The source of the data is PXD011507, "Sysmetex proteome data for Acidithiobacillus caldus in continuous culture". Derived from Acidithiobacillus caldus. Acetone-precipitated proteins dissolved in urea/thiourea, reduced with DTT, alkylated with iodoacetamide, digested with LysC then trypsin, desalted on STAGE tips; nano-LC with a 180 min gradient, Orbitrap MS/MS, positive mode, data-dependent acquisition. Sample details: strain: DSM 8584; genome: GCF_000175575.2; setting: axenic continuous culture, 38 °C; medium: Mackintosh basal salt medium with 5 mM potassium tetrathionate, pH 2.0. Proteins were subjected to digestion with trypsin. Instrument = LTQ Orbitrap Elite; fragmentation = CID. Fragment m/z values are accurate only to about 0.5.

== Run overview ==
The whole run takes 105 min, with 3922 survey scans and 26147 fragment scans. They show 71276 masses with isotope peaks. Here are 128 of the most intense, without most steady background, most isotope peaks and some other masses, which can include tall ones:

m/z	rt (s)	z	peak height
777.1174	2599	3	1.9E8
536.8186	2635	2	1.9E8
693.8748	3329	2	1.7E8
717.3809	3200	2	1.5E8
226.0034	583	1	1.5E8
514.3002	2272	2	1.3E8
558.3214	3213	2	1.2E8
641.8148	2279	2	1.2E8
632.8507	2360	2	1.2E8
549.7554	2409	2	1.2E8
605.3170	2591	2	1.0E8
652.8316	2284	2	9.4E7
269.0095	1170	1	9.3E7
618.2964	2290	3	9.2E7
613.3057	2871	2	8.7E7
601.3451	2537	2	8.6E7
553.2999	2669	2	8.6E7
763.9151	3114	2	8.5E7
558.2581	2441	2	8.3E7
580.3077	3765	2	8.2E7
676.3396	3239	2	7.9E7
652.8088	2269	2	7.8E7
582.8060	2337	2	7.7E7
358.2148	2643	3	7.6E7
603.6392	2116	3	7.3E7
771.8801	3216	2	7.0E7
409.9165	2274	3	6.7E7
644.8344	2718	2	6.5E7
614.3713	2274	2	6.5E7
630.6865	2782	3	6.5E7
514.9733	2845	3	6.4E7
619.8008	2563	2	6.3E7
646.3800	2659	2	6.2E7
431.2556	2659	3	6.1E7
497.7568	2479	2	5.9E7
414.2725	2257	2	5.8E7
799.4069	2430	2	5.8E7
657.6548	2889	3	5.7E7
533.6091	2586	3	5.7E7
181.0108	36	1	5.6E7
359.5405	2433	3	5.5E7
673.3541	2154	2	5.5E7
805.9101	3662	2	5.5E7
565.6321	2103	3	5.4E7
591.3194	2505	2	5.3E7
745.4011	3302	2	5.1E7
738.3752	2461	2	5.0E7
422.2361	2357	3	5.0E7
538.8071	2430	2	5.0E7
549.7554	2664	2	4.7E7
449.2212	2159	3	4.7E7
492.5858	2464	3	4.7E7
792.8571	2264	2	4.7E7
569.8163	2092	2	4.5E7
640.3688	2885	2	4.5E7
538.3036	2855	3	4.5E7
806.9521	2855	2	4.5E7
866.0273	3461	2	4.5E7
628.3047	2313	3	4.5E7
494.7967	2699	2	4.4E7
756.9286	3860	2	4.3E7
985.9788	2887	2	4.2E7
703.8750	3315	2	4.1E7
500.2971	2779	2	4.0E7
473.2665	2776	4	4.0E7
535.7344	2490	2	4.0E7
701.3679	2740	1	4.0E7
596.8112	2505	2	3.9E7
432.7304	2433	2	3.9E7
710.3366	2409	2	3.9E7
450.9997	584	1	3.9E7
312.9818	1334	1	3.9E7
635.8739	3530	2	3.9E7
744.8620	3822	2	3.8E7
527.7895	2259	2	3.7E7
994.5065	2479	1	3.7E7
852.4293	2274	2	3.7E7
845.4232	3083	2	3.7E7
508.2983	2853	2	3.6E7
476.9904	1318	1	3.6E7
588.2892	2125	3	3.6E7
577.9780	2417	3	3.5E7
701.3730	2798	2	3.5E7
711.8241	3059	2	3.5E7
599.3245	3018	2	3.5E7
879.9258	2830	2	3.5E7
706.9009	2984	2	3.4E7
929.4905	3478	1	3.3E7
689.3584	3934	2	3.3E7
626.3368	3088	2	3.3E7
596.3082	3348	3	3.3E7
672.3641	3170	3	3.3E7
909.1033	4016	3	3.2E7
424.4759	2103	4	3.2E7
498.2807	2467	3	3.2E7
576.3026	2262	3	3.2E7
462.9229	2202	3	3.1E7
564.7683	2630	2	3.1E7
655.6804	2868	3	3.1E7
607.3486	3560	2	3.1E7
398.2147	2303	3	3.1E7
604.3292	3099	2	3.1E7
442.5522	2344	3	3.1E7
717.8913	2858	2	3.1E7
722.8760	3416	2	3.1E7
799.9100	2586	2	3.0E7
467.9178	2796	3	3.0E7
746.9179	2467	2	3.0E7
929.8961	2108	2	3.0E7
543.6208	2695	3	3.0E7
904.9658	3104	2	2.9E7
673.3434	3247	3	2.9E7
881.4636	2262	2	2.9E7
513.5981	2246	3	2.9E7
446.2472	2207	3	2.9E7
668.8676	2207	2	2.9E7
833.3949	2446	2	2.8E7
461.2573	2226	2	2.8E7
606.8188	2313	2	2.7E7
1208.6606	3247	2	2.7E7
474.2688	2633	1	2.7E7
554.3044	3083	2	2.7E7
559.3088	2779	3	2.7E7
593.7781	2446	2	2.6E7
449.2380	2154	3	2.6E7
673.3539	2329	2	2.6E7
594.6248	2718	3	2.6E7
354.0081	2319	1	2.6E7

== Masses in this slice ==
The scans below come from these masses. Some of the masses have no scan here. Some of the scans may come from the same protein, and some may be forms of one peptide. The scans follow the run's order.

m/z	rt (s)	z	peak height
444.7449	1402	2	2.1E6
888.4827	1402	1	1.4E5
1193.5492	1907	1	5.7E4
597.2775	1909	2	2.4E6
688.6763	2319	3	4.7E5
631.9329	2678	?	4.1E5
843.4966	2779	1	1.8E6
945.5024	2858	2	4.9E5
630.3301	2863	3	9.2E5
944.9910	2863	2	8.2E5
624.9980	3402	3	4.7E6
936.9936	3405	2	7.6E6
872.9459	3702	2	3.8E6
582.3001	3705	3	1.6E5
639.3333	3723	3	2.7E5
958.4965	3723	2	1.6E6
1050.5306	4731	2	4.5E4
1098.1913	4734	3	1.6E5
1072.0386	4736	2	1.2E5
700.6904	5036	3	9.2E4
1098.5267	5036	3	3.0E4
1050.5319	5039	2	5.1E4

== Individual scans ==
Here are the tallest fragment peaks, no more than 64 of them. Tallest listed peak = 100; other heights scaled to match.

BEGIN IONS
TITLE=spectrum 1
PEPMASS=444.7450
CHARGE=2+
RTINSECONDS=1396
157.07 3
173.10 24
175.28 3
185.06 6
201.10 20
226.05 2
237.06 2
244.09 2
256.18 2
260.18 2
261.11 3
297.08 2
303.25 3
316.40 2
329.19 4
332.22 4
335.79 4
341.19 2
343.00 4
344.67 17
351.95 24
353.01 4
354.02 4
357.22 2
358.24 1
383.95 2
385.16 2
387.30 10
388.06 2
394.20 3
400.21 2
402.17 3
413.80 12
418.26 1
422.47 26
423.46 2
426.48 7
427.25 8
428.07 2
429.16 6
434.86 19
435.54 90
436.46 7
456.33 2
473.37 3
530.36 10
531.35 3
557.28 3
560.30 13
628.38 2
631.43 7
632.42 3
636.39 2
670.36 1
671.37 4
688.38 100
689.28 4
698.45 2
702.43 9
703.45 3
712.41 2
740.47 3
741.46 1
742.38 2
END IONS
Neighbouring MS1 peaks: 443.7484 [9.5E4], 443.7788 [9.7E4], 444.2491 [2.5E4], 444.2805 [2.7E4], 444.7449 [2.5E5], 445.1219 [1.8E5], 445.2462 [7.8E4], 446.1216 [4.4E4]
Top candidate: TVQDLANK (firm, 99%)
Interpreted peaks: 173.10 (a2), 201.10 (b2), 261.11 (y2), 329.19 (b3), 332.22 (y3), 344.67 (y6^2), 394.20 (y7^2), 427.25 (b4-17 or y4-18), 435.54 (parent-18^2), 557.28 (b5), 560.30 (y5), 628.38 (b6), 671.37 (y6-17), 688.38 (y6), 689.28 (y6 M+1)

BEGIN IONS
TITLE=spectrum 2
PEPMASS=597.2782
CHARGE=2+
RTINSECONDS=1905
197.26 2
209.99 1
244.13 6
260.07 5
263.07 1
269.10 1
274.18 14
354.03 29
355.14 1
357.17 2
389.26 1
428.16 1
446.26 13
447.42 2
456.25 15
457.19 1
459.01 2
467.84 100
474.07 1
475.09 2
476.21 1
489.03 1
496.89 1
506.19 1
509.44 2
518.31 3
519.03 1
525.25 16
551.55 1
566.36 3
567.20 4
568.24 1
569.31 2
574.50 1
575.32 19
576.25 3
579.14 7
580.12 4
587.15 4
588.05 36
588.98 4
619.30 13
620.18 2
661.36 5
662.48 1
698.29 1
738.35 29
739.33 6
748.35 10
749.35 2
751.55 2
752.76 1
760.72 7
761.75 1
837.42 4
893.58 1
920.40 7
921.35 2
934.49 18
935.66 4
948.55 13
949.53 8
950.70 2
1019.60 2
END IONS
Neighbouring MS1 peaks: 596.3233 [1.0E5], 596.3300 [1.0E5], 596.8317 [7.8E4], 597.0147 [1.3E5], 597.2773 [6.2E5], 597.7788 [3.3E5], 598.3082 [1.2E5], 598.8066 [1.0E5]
Top candidate: SGDPVYEGDVR (firm, 99%)
Interpreted peaks: 260.07 (b3), 274.18 (y2), 446.26 (y4), 447.42 (y4 M+1), 456.25 (b5), 457.19 (b5 M+1), 467.84 (y8^2), 525.25 (y9^2), 575.32 (y5), 576.25 (y5 M+1), 588.05 (parent-18^2), 619.30 (b6), 620.18 (b6 M+1), 738.35 (y6), 739.33 (y6 M+1), 748.35 (b7), 749.35 (b7 M+1), 837.42 (y7), 920.40 (b9), 921.35 (b9 M+1), 934.49 (y8), 935.66 (y8 M+1)

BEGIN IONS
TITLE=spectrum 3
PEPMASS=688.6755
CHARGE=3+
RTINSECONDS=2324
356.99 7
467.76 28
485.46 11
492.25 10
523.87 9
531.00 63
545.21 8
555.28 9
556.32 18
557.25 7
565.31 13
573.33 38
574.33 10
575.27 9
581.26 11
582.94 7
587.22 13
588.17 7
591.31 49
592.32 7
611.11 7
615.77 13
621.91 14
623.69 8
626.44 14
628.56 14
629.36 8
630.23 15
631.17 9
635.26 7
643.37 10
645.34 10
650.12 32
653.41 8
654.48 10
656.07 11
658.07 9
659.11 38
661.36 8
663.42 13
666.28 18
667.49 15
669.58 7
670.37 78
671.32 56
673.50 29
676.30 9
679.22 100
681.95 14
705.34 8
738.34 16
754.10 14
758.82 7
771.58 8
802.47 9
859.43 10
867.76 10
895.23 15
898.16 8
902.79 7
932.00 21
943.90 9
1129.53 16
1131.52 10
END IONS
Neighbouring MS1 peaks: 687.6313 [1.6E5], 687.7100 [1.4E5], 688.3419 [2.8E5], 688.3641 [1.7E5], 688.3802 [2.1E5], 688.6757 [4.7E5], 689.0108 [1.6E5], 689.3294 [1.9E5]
Top candidate: TVQDLANKSGDPVYEGDVR picked at isotope +1 (firm, 99%)
Interpreted peaks: 467.76 (y8^2), 556.32 (b11-18^2), 565.31 (b11^2), 621.91 (y17^3), 661.36 (y12^2), 663.42 (b13^2), 738.34 (y6), 754.10 (y14^2), 932.00 (y17^2), 1129.53 (b11)

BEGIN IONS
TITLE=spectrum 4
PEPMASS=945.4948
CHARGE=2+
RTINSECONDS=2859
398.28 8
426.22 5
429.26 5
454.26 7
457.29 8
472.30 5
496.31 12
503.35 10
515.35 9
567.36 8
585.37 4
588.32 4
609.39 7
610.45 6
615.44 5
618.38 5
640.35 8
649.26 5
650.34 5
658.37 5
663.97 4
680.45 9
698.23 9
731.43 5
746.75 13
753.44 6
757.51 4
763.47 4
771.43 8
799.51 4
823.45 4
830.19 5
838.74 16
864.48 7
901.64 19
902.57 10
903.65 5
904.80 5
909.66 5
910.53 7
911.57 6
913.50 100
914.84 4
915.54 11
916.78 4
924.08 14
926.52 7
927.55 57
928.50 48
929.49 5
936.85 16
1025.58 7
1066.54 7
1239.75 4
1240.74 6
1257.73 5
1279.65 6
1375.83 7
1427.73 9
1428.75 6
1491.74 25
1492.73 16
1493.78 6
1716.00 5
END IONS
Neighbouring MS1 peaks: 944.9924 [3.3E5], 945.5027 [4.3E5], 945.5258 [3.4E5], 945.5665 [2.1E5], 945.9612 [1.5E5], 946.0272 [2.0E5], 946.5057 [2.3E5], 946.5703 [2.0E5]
Top candidate: KVGIPDNVSDSM(ox)DLLAAK picked at isotope +1 (good, 85%) or something unlisted (speculative, 15%)
Interpreted peaks: 398.28 (b4), 515.35 (y5), 640.35 (y12^2), 698.23 (y13^2), 746.75 (y14^2), 823.45 (b8), 864.48 (y8), 910.53 (b9), 936.85 (parent-17^2), 1025.58 (b10), 1066.54 (y10), 1279.65 (y12), 1491.74 (y14), 1492.73 (y14 M+1)

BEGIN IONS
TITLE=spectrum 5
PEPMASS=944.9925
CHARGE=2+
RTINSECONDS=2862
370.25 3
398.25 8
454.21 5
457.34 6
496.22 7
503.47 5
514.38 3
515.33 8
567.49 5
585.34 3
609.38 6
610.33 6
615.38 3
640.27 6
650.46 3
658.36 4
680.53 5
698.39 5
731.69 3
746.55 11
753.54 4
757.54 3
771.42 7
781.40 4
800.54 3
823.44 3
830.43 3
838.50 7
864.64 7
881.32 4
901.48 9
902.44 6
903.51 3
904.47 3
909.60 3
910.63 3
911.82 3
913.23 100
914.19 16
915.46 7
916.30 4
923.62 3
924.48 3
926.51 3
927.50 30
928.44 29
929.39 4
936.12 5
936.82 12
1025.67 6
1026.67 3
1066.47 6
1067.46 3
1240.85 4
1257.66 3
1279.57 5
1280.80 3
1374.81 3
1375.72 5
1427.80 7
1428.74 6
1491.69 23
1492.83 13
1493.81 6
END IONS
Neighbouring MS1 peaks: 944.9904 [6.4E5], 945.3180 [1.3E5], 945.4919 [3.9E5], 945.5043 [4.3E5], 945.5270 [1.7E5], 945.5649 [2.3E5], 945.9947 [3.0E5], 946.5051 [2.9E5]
Top candidate: KVGIPDNVSDSM(ox)DLLAAK (good, 90%)
Interpreted peaks: 370.25 (a4), 398.25 (b4), 515.33 (y5), 610.33 (b6), 640.27 (y12^2), 746.55 (y14^2), 823.44 (b8), 936.12 (parent-18^2), 936.82 (parent-17^2), 1066.47 (y10), 1067.46 (y10 M+1), 1279.57 (y12), 1491.69 (y14), 1492.83 (y14 M+1)

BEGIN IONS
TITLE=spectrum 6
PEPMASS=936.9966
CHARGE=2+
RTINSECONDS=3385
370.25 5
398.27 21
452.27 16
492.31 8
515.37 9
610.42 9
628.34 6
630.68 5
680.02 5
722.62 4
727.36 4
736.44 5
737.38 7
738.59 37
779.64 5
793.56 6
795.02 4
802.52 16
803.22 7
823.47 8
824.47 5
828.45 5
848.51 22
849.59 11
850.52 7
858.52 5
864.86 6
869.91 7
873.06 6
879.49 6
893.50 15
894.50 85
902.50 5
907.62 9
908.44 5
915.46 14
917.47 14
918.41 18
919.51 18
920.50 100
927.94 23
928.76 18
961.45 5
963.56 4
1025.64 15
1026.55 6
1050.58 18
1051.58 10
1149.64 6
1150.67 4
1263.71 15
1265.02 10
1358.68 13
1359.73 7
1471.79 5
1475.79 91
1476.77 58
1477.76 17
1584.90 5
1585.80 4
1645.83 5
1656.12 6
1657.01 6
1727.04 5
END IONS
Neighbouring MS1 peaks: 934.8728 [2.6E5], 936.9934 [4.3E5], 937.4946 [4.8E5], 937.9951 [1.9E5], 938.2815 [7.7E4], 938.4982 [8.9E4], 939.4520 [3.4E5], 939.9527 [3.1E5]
Relative to scan 5, this peptide measures about 15.99 Da lighter. Shared peaks include that scan's b4, b6 and y5. Shifted by that mass, divided by the ion's charge: that scan's y10 to 1050.58, y12 to 1263.71, y14 to 1475.79, y14^2 to 738.59.
Top candidate: KVGIPDNVSDSMDLLAAK (firm, 99%)
Interpreted peaks: 370.25 (a4), 398.27 (b4), 515.37 (y5), 610.42 (b6), 736.44 (b14^2), 738.59 (y14^2), 795.02 (y15^2), 828.45 (b16^2), 848.51 (y8), 849.59 (y8 M+1), 873.06 (y17^2), 893.50 (b9-17), 927.94 (parent-18^2), 963.56 (y9), 1025.64 (b10), 1026.55 (b10 M+1), 1050.58 (y10), 1051.58 (y10 M+1), 1149.64 (y11), 1150.67 (y11 M+1), 1263.71 (y12), 1358.68 (b13), 1359.73 (b13 M+1), 1471.79 (b14), 1475.79 (y14), 1476.77 (y14 M+1), 1584.90 (b15), 1585.80 (b15 M+1), 1645.83 (y16)

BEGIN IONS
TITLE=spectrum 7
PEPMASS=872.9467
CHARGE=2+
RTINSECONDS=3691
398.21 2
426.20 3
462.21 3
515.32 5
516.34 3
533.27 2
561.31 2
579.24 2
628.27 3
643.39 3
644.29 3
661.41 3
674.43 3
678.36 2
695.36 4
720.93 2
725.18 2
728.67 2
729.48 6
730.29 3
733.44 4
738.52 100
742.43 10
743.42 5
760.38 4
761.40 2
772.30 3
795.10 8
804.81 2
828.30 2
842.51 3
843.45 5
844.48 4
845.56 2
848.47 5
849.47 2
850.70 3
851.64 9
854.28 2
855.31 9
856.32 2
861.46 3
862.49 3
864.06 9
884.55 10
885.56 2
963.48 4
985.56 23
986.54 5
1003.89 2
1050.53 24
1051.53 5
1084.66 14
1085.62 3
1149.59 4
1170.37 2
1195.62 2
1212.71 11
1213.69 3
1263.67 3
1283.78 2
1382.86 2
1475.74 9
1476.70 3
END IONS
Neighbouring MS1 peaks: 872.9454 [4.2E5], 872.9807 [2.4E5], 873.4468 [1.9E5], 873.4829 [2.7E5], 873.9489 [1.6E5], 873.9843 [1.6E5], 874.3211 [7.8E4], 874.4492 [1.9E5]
Compared with scan 6, the neutral mass is about 128.10 Da lighter. Shared peaks include scan 6's y8, y9, y10, y11, y12, y14, y14^2 and y15^2.
Top candidate: VGIPDNVSDSMDLLAAK (firm, 99%)
Interpreted peaks: 515.32 (y5), 579.24 (b6-17), 678.36 (b7-17), 695.36 (b7), 738.52 (y14^2), 761.40 (y7), 795.10 (y15^2), 848.47 (y8), 849.47 (y8 M+1), 864.06 (parent-18^2), 963.48 (y9), 1050.53 (y10), 1051.53 (y10 M+1), 1149.59 (y11), 1263.67 (y12), 1475.74 (y14), 1476.70 (y14 M+1)

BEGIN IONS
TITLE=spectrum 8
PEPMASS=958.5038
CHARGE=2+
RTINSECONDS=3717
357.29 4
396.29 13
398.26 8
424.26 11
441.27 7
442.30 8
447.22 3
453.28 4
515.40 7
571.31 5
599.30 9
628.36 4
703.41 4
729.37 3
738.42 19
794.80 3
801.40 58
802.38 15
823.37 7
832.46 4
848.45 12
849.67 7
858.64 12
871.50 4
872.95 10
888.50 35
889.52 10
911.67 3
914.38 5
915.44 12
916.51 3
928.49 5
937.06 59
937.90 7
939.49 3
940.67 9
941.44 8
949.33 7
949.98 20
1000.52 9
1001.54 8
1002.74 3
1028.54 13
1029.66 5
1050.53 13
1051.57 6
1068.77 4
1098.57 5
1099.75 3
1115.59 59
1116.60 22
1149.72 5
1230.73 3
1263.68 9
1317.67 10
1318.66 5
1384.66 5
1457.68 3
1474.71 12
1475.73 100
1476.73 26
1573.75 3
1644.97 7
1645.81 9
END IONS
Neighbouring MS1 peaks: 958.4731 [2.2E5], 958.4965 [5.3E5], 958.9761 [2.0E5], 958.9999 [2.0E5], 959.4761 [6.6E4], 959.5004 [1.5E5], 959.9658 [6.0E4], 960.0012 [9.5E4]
Relative to scan 6, the neutral mass is about 43.01 Da heavier. The peaks in common include that scan's y5, y10, y11, y12, y14, y14^2, y16 and y17^2. Shifted by that mass: that scan's b4 to 441.27.
Top candidate: (carb)-KVGIPDNVSDSMDLLAAK (good, 90%)
Interpreted peaks: 424.26 (b4-17), 441.27 (b4), 515.40 (y5), 729.37 (y14-18^2), 738.42 (y14^2), 823.37 (y16^2), 848.45 (y8 or b8-18), 872.95 (y17^2), 1050.53 (y10), 1149.72 (y11), 1263.68 (y12), 1384.66 (b13-17), 1457.68 (y14-18), 1475.73 (y14), 1476.73 (y14 M+1), 1645.81 (y16)

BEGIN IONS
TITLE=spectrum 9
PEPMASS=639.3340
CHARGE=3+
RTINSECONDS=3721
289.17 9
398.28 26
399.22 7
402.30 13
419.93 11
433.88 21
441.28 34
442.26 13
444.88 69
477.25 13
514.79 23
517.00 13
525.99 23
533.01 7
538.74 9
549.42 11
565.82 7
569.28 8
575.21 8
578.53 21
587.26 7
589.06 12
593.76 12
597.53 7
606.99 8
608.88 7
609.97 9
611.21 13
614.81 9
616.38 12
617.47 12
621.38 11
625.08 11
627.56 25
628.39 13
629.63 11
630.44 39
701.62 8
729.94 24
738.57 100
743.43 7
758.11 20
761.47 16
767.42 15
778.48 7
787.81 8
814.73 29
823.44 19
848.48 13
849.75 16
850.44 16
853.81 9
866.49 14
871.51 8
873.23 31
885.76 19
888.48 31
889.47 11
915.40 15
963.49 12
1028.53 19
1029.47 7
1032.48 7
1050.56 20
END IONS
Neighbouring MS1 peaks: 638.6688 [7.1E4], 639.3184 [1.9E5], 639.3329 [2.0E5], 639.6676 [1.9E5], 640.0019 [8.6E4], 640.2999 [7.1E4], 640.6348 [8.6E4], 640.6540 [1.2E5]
Same neutral mass as scan 8, at another charge and at about the same time. Recurring here: that scan's b4, y10, y14^2, y16^2 and y17^2.
Top candidate: (carb)-KVGIPDNVSDSMDLLAAK (fair, 80%) or something unlisted (speculative, 20%)
Interpreted peaks: 289.17 (y3), 402.30 (y4), 433.88 (b8^2), 441.28 (b4), 442.26 (b4 M+1), 477.25 (b9^2), 525.99 (y10^2 or b10-18^2), 578.53 (b11^2), 630.44 (y6), 701.62 (b13^2), 738.57 (y14^2), 743.43 (y7-18), 758.11 (b14^2), 761.47 (y7), 767.42 (b7), 814.73 (b15^2 or y16-18^2), 823.44 (y16^2), 848.48 (y8), 866.49 (b8), 873.23 (y17^2), 885.76 (b17^2), 963.49 (y9), 1032.48 (y10-18), 1050.56 (y10)

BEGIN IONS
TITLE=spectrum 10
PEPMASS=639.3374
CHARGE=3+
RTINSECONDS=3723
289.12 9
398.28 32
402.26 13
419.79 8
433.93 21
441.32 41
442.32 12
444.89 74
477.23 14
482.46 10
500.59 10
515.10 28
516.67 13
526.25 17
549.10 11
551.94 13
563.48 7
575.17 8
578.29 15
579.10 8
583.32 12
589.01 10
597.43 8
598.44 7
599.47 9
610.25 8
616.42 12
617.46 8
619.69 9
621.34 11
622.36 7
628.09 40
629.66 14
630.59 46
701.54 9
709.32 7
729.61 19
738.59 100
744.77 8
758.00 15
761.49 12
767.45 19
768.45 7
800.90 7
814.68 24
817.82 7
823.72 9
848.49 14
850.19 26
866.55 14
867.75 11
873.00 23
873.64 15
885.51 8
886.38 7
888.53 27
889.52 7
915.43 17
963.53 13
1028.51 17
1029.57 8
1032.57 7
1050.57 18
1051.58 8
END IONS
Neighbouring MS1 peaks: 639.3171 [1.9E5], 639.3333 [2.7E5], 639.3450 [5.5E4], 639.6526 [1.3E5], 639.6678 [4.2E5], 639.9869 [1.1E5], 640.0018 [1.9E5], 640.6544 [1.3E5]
Same neutral mass as scan 8, in a different charge state and at about the same time. Shared peaks include scan 8's b4, y10, y14^2, y16^2 and y17^2.
Top candidate: (carb)-KVGIPDNVSDSMDLLAAK (fair, 80%) or something unlisted (speculative, 20%)
Interpreted peaks: 289.12 (y3), 402.26 (y4), 433.93 (b8^2), 441.32 (b4), 442.32 (b4 M+1), 477.23 (b9^2), 482.46 (y9^2), 578.29 (b11^2), 630.59 (y6), 701.54 (b13^2), 738.59 (y14^2), 758.00 (b14^2), 761.49 (y7), 767.45 (b7), 768.45 (b7 M+1), 814.68 (b15^2 or y16-18^2), 823.72 (y16^2), 848.49 (y8), 850.19 (b16^2), 866.55 (b8), 873.00 (y17^2), 885.51 (b17^2), 963.53 (y9), 1032.57 (y10-18), 1050.57 (y10)

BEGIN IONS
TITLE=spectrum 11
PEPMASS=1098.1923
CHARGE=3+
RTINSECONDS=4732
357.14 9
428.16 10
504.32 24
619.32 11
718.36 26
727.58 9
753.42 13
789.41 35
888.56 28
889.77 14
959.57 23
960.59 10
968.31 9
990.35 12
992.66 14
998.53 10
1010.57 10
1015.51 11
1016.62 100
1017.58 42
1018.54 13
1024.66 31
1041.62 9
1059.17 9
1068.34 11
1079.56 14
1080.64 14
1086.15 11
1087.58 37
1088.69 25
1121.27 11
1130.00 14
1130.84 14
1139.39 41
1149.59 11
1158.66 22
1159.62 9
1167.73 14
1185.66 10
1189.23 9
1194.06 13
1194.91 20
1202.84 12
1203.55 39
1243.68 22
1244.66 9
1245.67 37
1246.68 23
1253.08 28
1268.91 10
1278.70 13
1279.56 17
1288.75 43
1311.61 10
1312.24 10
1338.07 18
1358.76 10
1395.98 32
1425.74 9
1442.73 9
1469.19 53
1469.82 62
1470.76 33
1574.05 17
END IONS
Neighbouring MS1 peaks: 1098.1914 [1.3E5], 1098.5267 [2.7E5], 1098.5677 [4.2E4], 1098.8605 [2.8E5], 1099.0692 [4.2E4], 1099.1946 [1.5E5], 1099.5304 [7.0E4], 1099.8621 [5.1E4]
Top candidate: DQGPGSESSYAPHFMDDLLSAAGAVAVDFPLK (firm, 99%)
Interpreted peaks: 357.14 (y3), 504.32 (y4), 619.32 (y5), 718.36 (y6), 789.41 (y7), 888.56 (y8), 959.57 (y9), 960.59 (y9 M+1), 968.31 (b18^2), 990.35 (b10-18 or y19^2), 998.53 (y10-18 or y29^3), 1015.51 (b19-18^2), 1016.62 (y10), 1017.58 (y10 M+1), 1024.66 (b19^2), 1059.17 (y20^2 or b20-18^2), 1079.56 (b11), 1087.58 (y11), 1088.69 (y11 M+1), 1130.00 (b22-18^2), 1139.39 (b22^2), 1158.66 (y12), 1159.62 (y12 M+1), 1167.73 (b23^2), 1194.06 (b24-18^2), 1243.68 (b25-18^2), 1245.67 (y13), 1246.68 (y13 M+1), 1311.61 (y25^2), 1338.07 (b27^2), 1358.76 (y14), 1574.05 (b31^2)

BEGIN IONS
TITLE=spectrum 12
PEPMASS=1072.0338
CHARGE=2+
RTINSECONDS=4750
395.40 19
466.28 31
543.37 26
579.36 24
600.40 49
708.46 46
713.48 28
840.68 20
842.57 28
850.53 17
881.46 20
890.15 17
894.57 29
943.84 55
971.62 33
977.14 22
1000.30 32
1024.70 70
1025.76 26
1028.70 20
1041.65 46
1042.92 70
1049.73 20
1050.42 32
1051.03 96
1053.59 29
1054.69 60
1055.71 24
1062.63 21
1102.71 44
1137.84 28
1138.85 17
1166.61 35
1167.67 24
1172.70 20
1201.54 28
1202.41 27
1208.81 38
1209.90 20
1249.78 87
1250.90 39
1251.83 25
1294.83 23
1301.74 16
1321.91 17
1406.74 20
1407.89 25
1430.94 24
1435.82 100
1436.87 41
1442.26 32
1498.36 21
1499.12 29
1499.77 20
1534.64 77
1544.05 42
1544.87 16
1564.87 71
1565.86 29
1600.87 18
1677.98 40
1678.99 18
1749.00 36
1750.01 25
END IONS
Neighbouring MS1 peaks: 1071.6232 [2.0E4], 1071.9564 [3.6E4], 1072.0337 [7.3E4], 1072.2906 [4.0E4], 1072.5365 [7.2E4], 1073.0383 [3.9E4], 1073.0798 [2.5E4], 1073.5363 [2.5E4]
Top candidate: (carb)-TLHALEWFMEELGPEGIK (good, 85%) or something unlisted (speculative, 15%)
Interpreted peaks: 395.40 (b3), 466.28 (b4), 543.37 (y5), 579.36 (b5), 600.40 (y6), 708.46 (b6), 713.48 (y7), 842.57 (y8), 894.57 (b7), 943.84 (y16^2), 971.62 (y9), 1000.30 (y17^2), 1041.65 (b8), 1102.71 (y10), 1172.70 (b9), 1249.78 (y11), 1250.90 (y11 M+1), 1301.74 (b10), 1435.82 (y12), 1436.87 (y12 M+1), 1564.87 (y13), 1565.86 (y13 M+1), 1600.87 (b13), 1677.98 (y14), 1678.99 (y14 M+1), 1749.00 (y15), 1750.01 (y15 M+1)

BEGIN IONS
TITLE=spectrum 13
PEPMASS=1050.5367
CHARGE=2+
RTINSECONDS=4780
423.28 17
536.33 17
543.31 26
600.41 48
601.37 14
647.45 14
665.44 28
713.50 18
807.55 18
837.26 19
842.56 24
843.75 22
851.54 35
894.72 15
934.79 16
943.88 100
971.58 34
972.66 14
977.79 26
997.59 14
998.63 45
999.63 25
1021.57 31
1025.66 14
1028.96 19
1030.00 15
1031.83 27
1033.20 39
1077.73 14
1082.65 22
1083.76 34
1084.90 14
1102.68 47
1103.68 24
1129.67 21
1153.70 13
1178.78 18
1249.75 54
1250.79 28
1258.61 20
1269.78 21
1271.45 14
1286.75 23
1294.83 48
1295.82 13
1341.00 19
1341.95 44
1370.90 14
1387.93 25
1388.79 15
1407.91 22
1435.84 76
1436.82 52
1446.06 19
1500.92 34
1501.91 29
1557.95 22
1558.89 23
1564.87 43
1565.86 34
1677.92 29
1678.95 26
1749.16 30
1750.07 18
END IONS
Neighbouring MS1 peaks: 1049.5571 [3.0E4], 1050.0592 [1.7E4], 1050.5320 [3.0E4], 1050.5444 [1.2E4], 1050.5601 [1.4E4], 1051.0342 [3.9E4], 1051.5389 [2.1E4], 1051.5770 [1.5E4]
Compared with scan 12, this peptide measures about 42.99 Da lighter. Recurring here: that scan's y8, y9, y10, y11, y12, y13, y14 and y16^2. Moved by the same mass: scan 12's b4 to 423.28, b5 to 536.33, b6 to 665.44, b7 to 851.54, b8 to 998.63.
Top candidate: TLHALEWFMEELGPEGIK (firm, 99%)
Interpreted peaks: 423.28 (b4), 536.33 (b5), 543.31 (y5), 600.41 (y6), 601.37 (y6 M+1), 647.45 (b6-18), 665.44 (b6), 713.50 (y7), 842.56 (y8), 851.54 (b7), 943.88 (y16^2), 971.58 (y9), 972.66 (y9 M+1), 977.79 (b17^2), 998.63 (b8), 999.63 (b8 M+1), 1102.68 (y10), 1103.68 (y10 M+1), 1129.67 (b9), 1249.75 (y11), 1250.79 (y11 M+1), 1258.61 (b10), 1435.84 (y12), 1436.82 (y12 M+1), 1500.92 (b12), 1501.91 (b12 M+1), 1557.95 (b13), 1558.89 (b13 M+1), 1564.87 (y13), 1565.86 (y13 M+1), 1677.92 (y14), 1678.95 (y14 M+1)

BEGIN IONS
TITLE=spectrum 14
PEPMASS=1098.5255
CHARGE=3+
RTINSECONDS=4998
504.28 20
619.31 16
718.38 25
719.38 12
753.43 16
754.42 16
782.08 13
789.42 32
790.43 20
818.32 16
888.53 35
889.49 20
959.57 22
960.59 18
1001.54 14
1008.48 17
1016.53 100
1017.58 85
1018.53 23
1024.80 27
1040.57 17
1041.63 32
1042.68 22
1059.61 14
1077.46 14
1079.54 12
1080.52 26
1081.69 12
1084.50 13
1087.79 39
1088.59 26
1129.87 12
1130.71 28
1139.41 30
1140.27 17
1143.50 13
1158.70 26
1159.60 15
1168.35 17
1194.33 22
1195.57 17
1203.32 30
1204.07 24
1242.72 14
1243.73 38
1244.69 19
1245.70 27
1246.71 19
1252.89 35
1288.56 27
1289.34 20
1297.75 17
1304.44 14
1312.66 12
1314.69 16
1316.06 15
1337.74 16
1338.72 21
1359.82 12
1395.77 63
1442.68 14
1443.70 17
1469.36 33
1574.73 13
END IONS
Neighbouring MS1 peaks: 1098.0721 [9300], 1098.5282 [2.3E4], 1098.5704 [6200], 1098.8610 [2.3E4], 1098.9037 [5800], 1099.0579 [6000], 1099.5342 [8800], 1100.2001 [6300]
Top candidate: unassigned

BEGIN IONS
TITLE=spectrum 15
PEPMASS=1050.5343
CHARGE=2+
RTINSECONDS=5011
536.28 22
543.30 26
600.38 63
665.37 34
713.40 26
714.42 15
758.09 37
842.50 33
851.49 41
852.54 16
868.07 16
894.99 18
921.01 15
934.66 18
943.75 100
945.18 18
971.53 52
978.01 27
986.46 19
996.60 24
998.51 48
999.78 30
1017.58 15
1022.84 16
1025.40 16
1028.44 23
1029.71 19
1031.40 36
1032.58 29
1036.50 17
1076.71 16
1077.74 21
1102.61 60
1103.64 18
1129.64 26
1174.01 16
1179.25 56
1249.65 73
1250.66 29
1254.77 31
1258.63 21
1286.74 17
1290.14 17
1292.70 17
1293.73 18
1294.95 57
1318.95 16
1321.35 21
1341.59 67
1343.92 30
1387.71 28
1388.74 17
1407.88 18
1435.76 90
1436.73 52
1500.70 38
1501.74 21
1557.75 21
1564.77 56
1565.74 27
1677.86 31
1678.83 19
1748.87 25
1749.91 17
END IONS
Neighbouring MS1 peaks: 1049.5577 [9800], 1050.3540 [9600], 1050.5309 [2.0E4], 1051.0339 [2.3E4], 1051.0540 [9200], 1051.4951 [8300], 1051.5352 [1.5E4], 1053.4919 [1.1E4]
Same precursor as scan 13, but 4 min later. The peaks in common include that scan's y8, y9, y10, y11, y12, y13, y14 and y16^2.
Top candidate: TLHALEWFMEELGPEGIK (firm, 99%)
Interpreted peaks: 536.28 (b5), 543.30 (y5), 600.38 (y6), 665.37 (b6), 713.40 (y7), 714.42 (y7 M+1), 842.50 (y8), 851.49 (b7), 852.54 (b7 M+1), 921.01 (b16^2), 934.66 (y16-18^2), 943.75 (y16^2), 971.53 (y9), 998.51 (b8), 1102.61 (y10), 1103.64 (y10 M+1), 1129.64 (b9), 1249.65 (y11), 1250.66 (y11 M+1), 1258.63 (b10), 1387.71 (b11), 1388.74 (b11 M+1), 1435.76 (y12), 1436.73 (y12 M+1), 1500.70 (b12), 1501.74 (b12 M+1), 1557.75 (b13), 1564.77 (y13), 1565.74 (y13 M+1), 1677.86 (y14), 1678.83 (y14 M+1), 1748.87 (y15), 1749.91 (y15 M+1)

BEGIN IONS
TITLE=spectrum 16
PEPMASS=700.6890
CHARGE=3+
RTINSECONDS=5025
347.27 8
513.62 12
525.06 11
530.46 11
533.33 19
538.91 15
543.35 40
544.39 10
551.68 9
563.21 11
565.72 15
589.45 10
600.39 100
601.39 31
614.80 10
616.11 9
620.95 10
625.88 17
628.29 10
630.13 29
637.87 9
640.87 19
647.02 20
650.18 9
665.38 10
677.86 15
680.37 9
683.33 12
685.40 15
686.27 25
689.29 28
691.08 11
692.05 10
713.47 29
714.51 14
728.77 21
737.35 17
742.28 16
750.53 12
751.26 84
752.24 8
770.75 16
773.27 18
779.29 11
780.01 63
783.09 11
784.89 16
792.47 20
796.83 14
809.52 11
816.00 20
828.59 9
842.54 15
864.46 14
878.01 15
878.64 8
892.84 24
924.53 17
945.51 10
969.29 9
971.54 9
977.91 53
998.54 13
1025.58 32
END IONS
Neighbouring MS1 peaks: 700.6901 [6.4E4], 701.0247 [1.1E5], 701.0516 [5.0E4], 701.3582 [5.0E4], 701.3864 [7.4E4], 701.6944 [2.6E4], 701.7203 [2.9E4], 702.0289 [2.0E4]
The same neutral mass as scan 15, at another charge and at about the same time. The peaks in common include scan 15's b6, b8, y5, y6, y7, y8 and y9.
Top candidate: TLHALEWFMEELGPEGIK (firm, 99%)
Interpreted peaks: 543.35 (y5), 544.39 (y5 M+1), 600.39 (y6), 601.39 (y6 M+1), 630.13 (b10^2), 665.38 (b6), 713.47 (y7), 714.51 (y7 M+1), 751.26 (b12^2), 783.09 (y13^2), 842.54 (y8), 971.54 (y9), 977.91 (b17^2), 998.54 (b8)

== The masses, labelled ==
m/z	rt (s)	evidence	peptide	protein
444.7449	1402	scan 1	TVQDLANK	Disulfide reductase (A0A1E7YWJ5)
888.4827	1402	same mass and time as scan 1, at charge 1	TVQDLANK	Disulfide reductase (A0A1E7YWJ5)
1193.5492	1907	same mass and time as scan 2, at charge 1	SGDPVYEGDVR	Disulfide reductase (A0A1E7YWJ5)
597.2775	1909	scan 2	SGDPVYEGDVR	Disulfide reductase (A0A1E7YWJ5)
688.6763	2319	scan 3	TVQDLANKSGDPVYEGDVR picked at isotope +1	Disulfide reductase (A0A1E7YWJ5)
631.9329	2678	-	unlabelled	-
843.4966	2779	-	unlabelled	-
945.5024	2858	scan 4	KVGIPDNVSDSM(ox)DLLAAK picked at isotope +1	Disulfide reductase (A0A1E7YWJ5)
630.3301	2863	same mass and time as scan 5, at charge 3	KVGIPDNVSDSM(ox)DLLAAK	Disulfide reductase (A0A1E7YWJ5)
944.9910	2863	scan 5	KVGIPDNVSDSM(ox)DLLAAK	Disulfide reductase (A0A1E7YWJ5)
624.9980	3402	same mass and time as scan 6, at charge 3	KVGIPDNVSDSMDLLAAK	Disulfide reductase (A0A1E7YWJ5)
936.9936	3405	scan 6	KVGIPDNVSDSMDLLAAK	Disulfide reductase (A0A1E7YWJ5)
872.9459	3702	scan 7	VGIPDNVSDSMDLLAAK	Disulfide reductase (A0A1E7YWJ5)
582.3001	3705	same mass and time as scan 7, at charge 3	VGIPDNVSDSMDLLAAK	Disulfide reductase (A0A1E7YWJ5)
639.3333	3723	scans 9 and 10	(carb)-KVGIPDNVSDSMDLLAAK (uncertain)	Disulfide reductase (A0A1E7YWJ5), if the peptide is right
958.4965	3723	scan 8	(carb)-KVGIPDNVSDSMDLLAAK	Disulfide reductase (A0A1E7YWJ5)
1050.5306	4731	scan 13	TLHALEWFMEELGPEGIK	Disulfide reductase (A0A1E7YWJ5)
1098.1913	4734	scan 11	DQGPGSESSYAPHFMDDLLSAAGAVAVDFPLK	Disulfide reductase (A0A1E7YWJ5)
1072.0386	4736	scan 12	(carb)-TLHALEWFMEELGPEGIK	Disulfide reductase (A0A1E7YWJ5)
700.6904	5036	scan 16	TLHALEWFMEELGPEGIK	Disulfide reductase (A0A1E7YWJ5)
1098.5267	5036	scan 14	unlabelled	-
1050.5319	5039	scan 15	TLHALEWFMEELGPEGIK	Disulfide reductase (A0A1E7YWJ5)

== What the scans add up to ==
- Scans 1, 2, 3, 4, 5, 6, 7, 8, 11, 12, 13, 15 and 16: 7 peptides of Disulfide reductase (BAE30_06745, A0A1E7YWJ5). These scans cover residues 103-139, 170-201 and 283-300 of its 303 residues. Scans 9 and 10 may belong here too.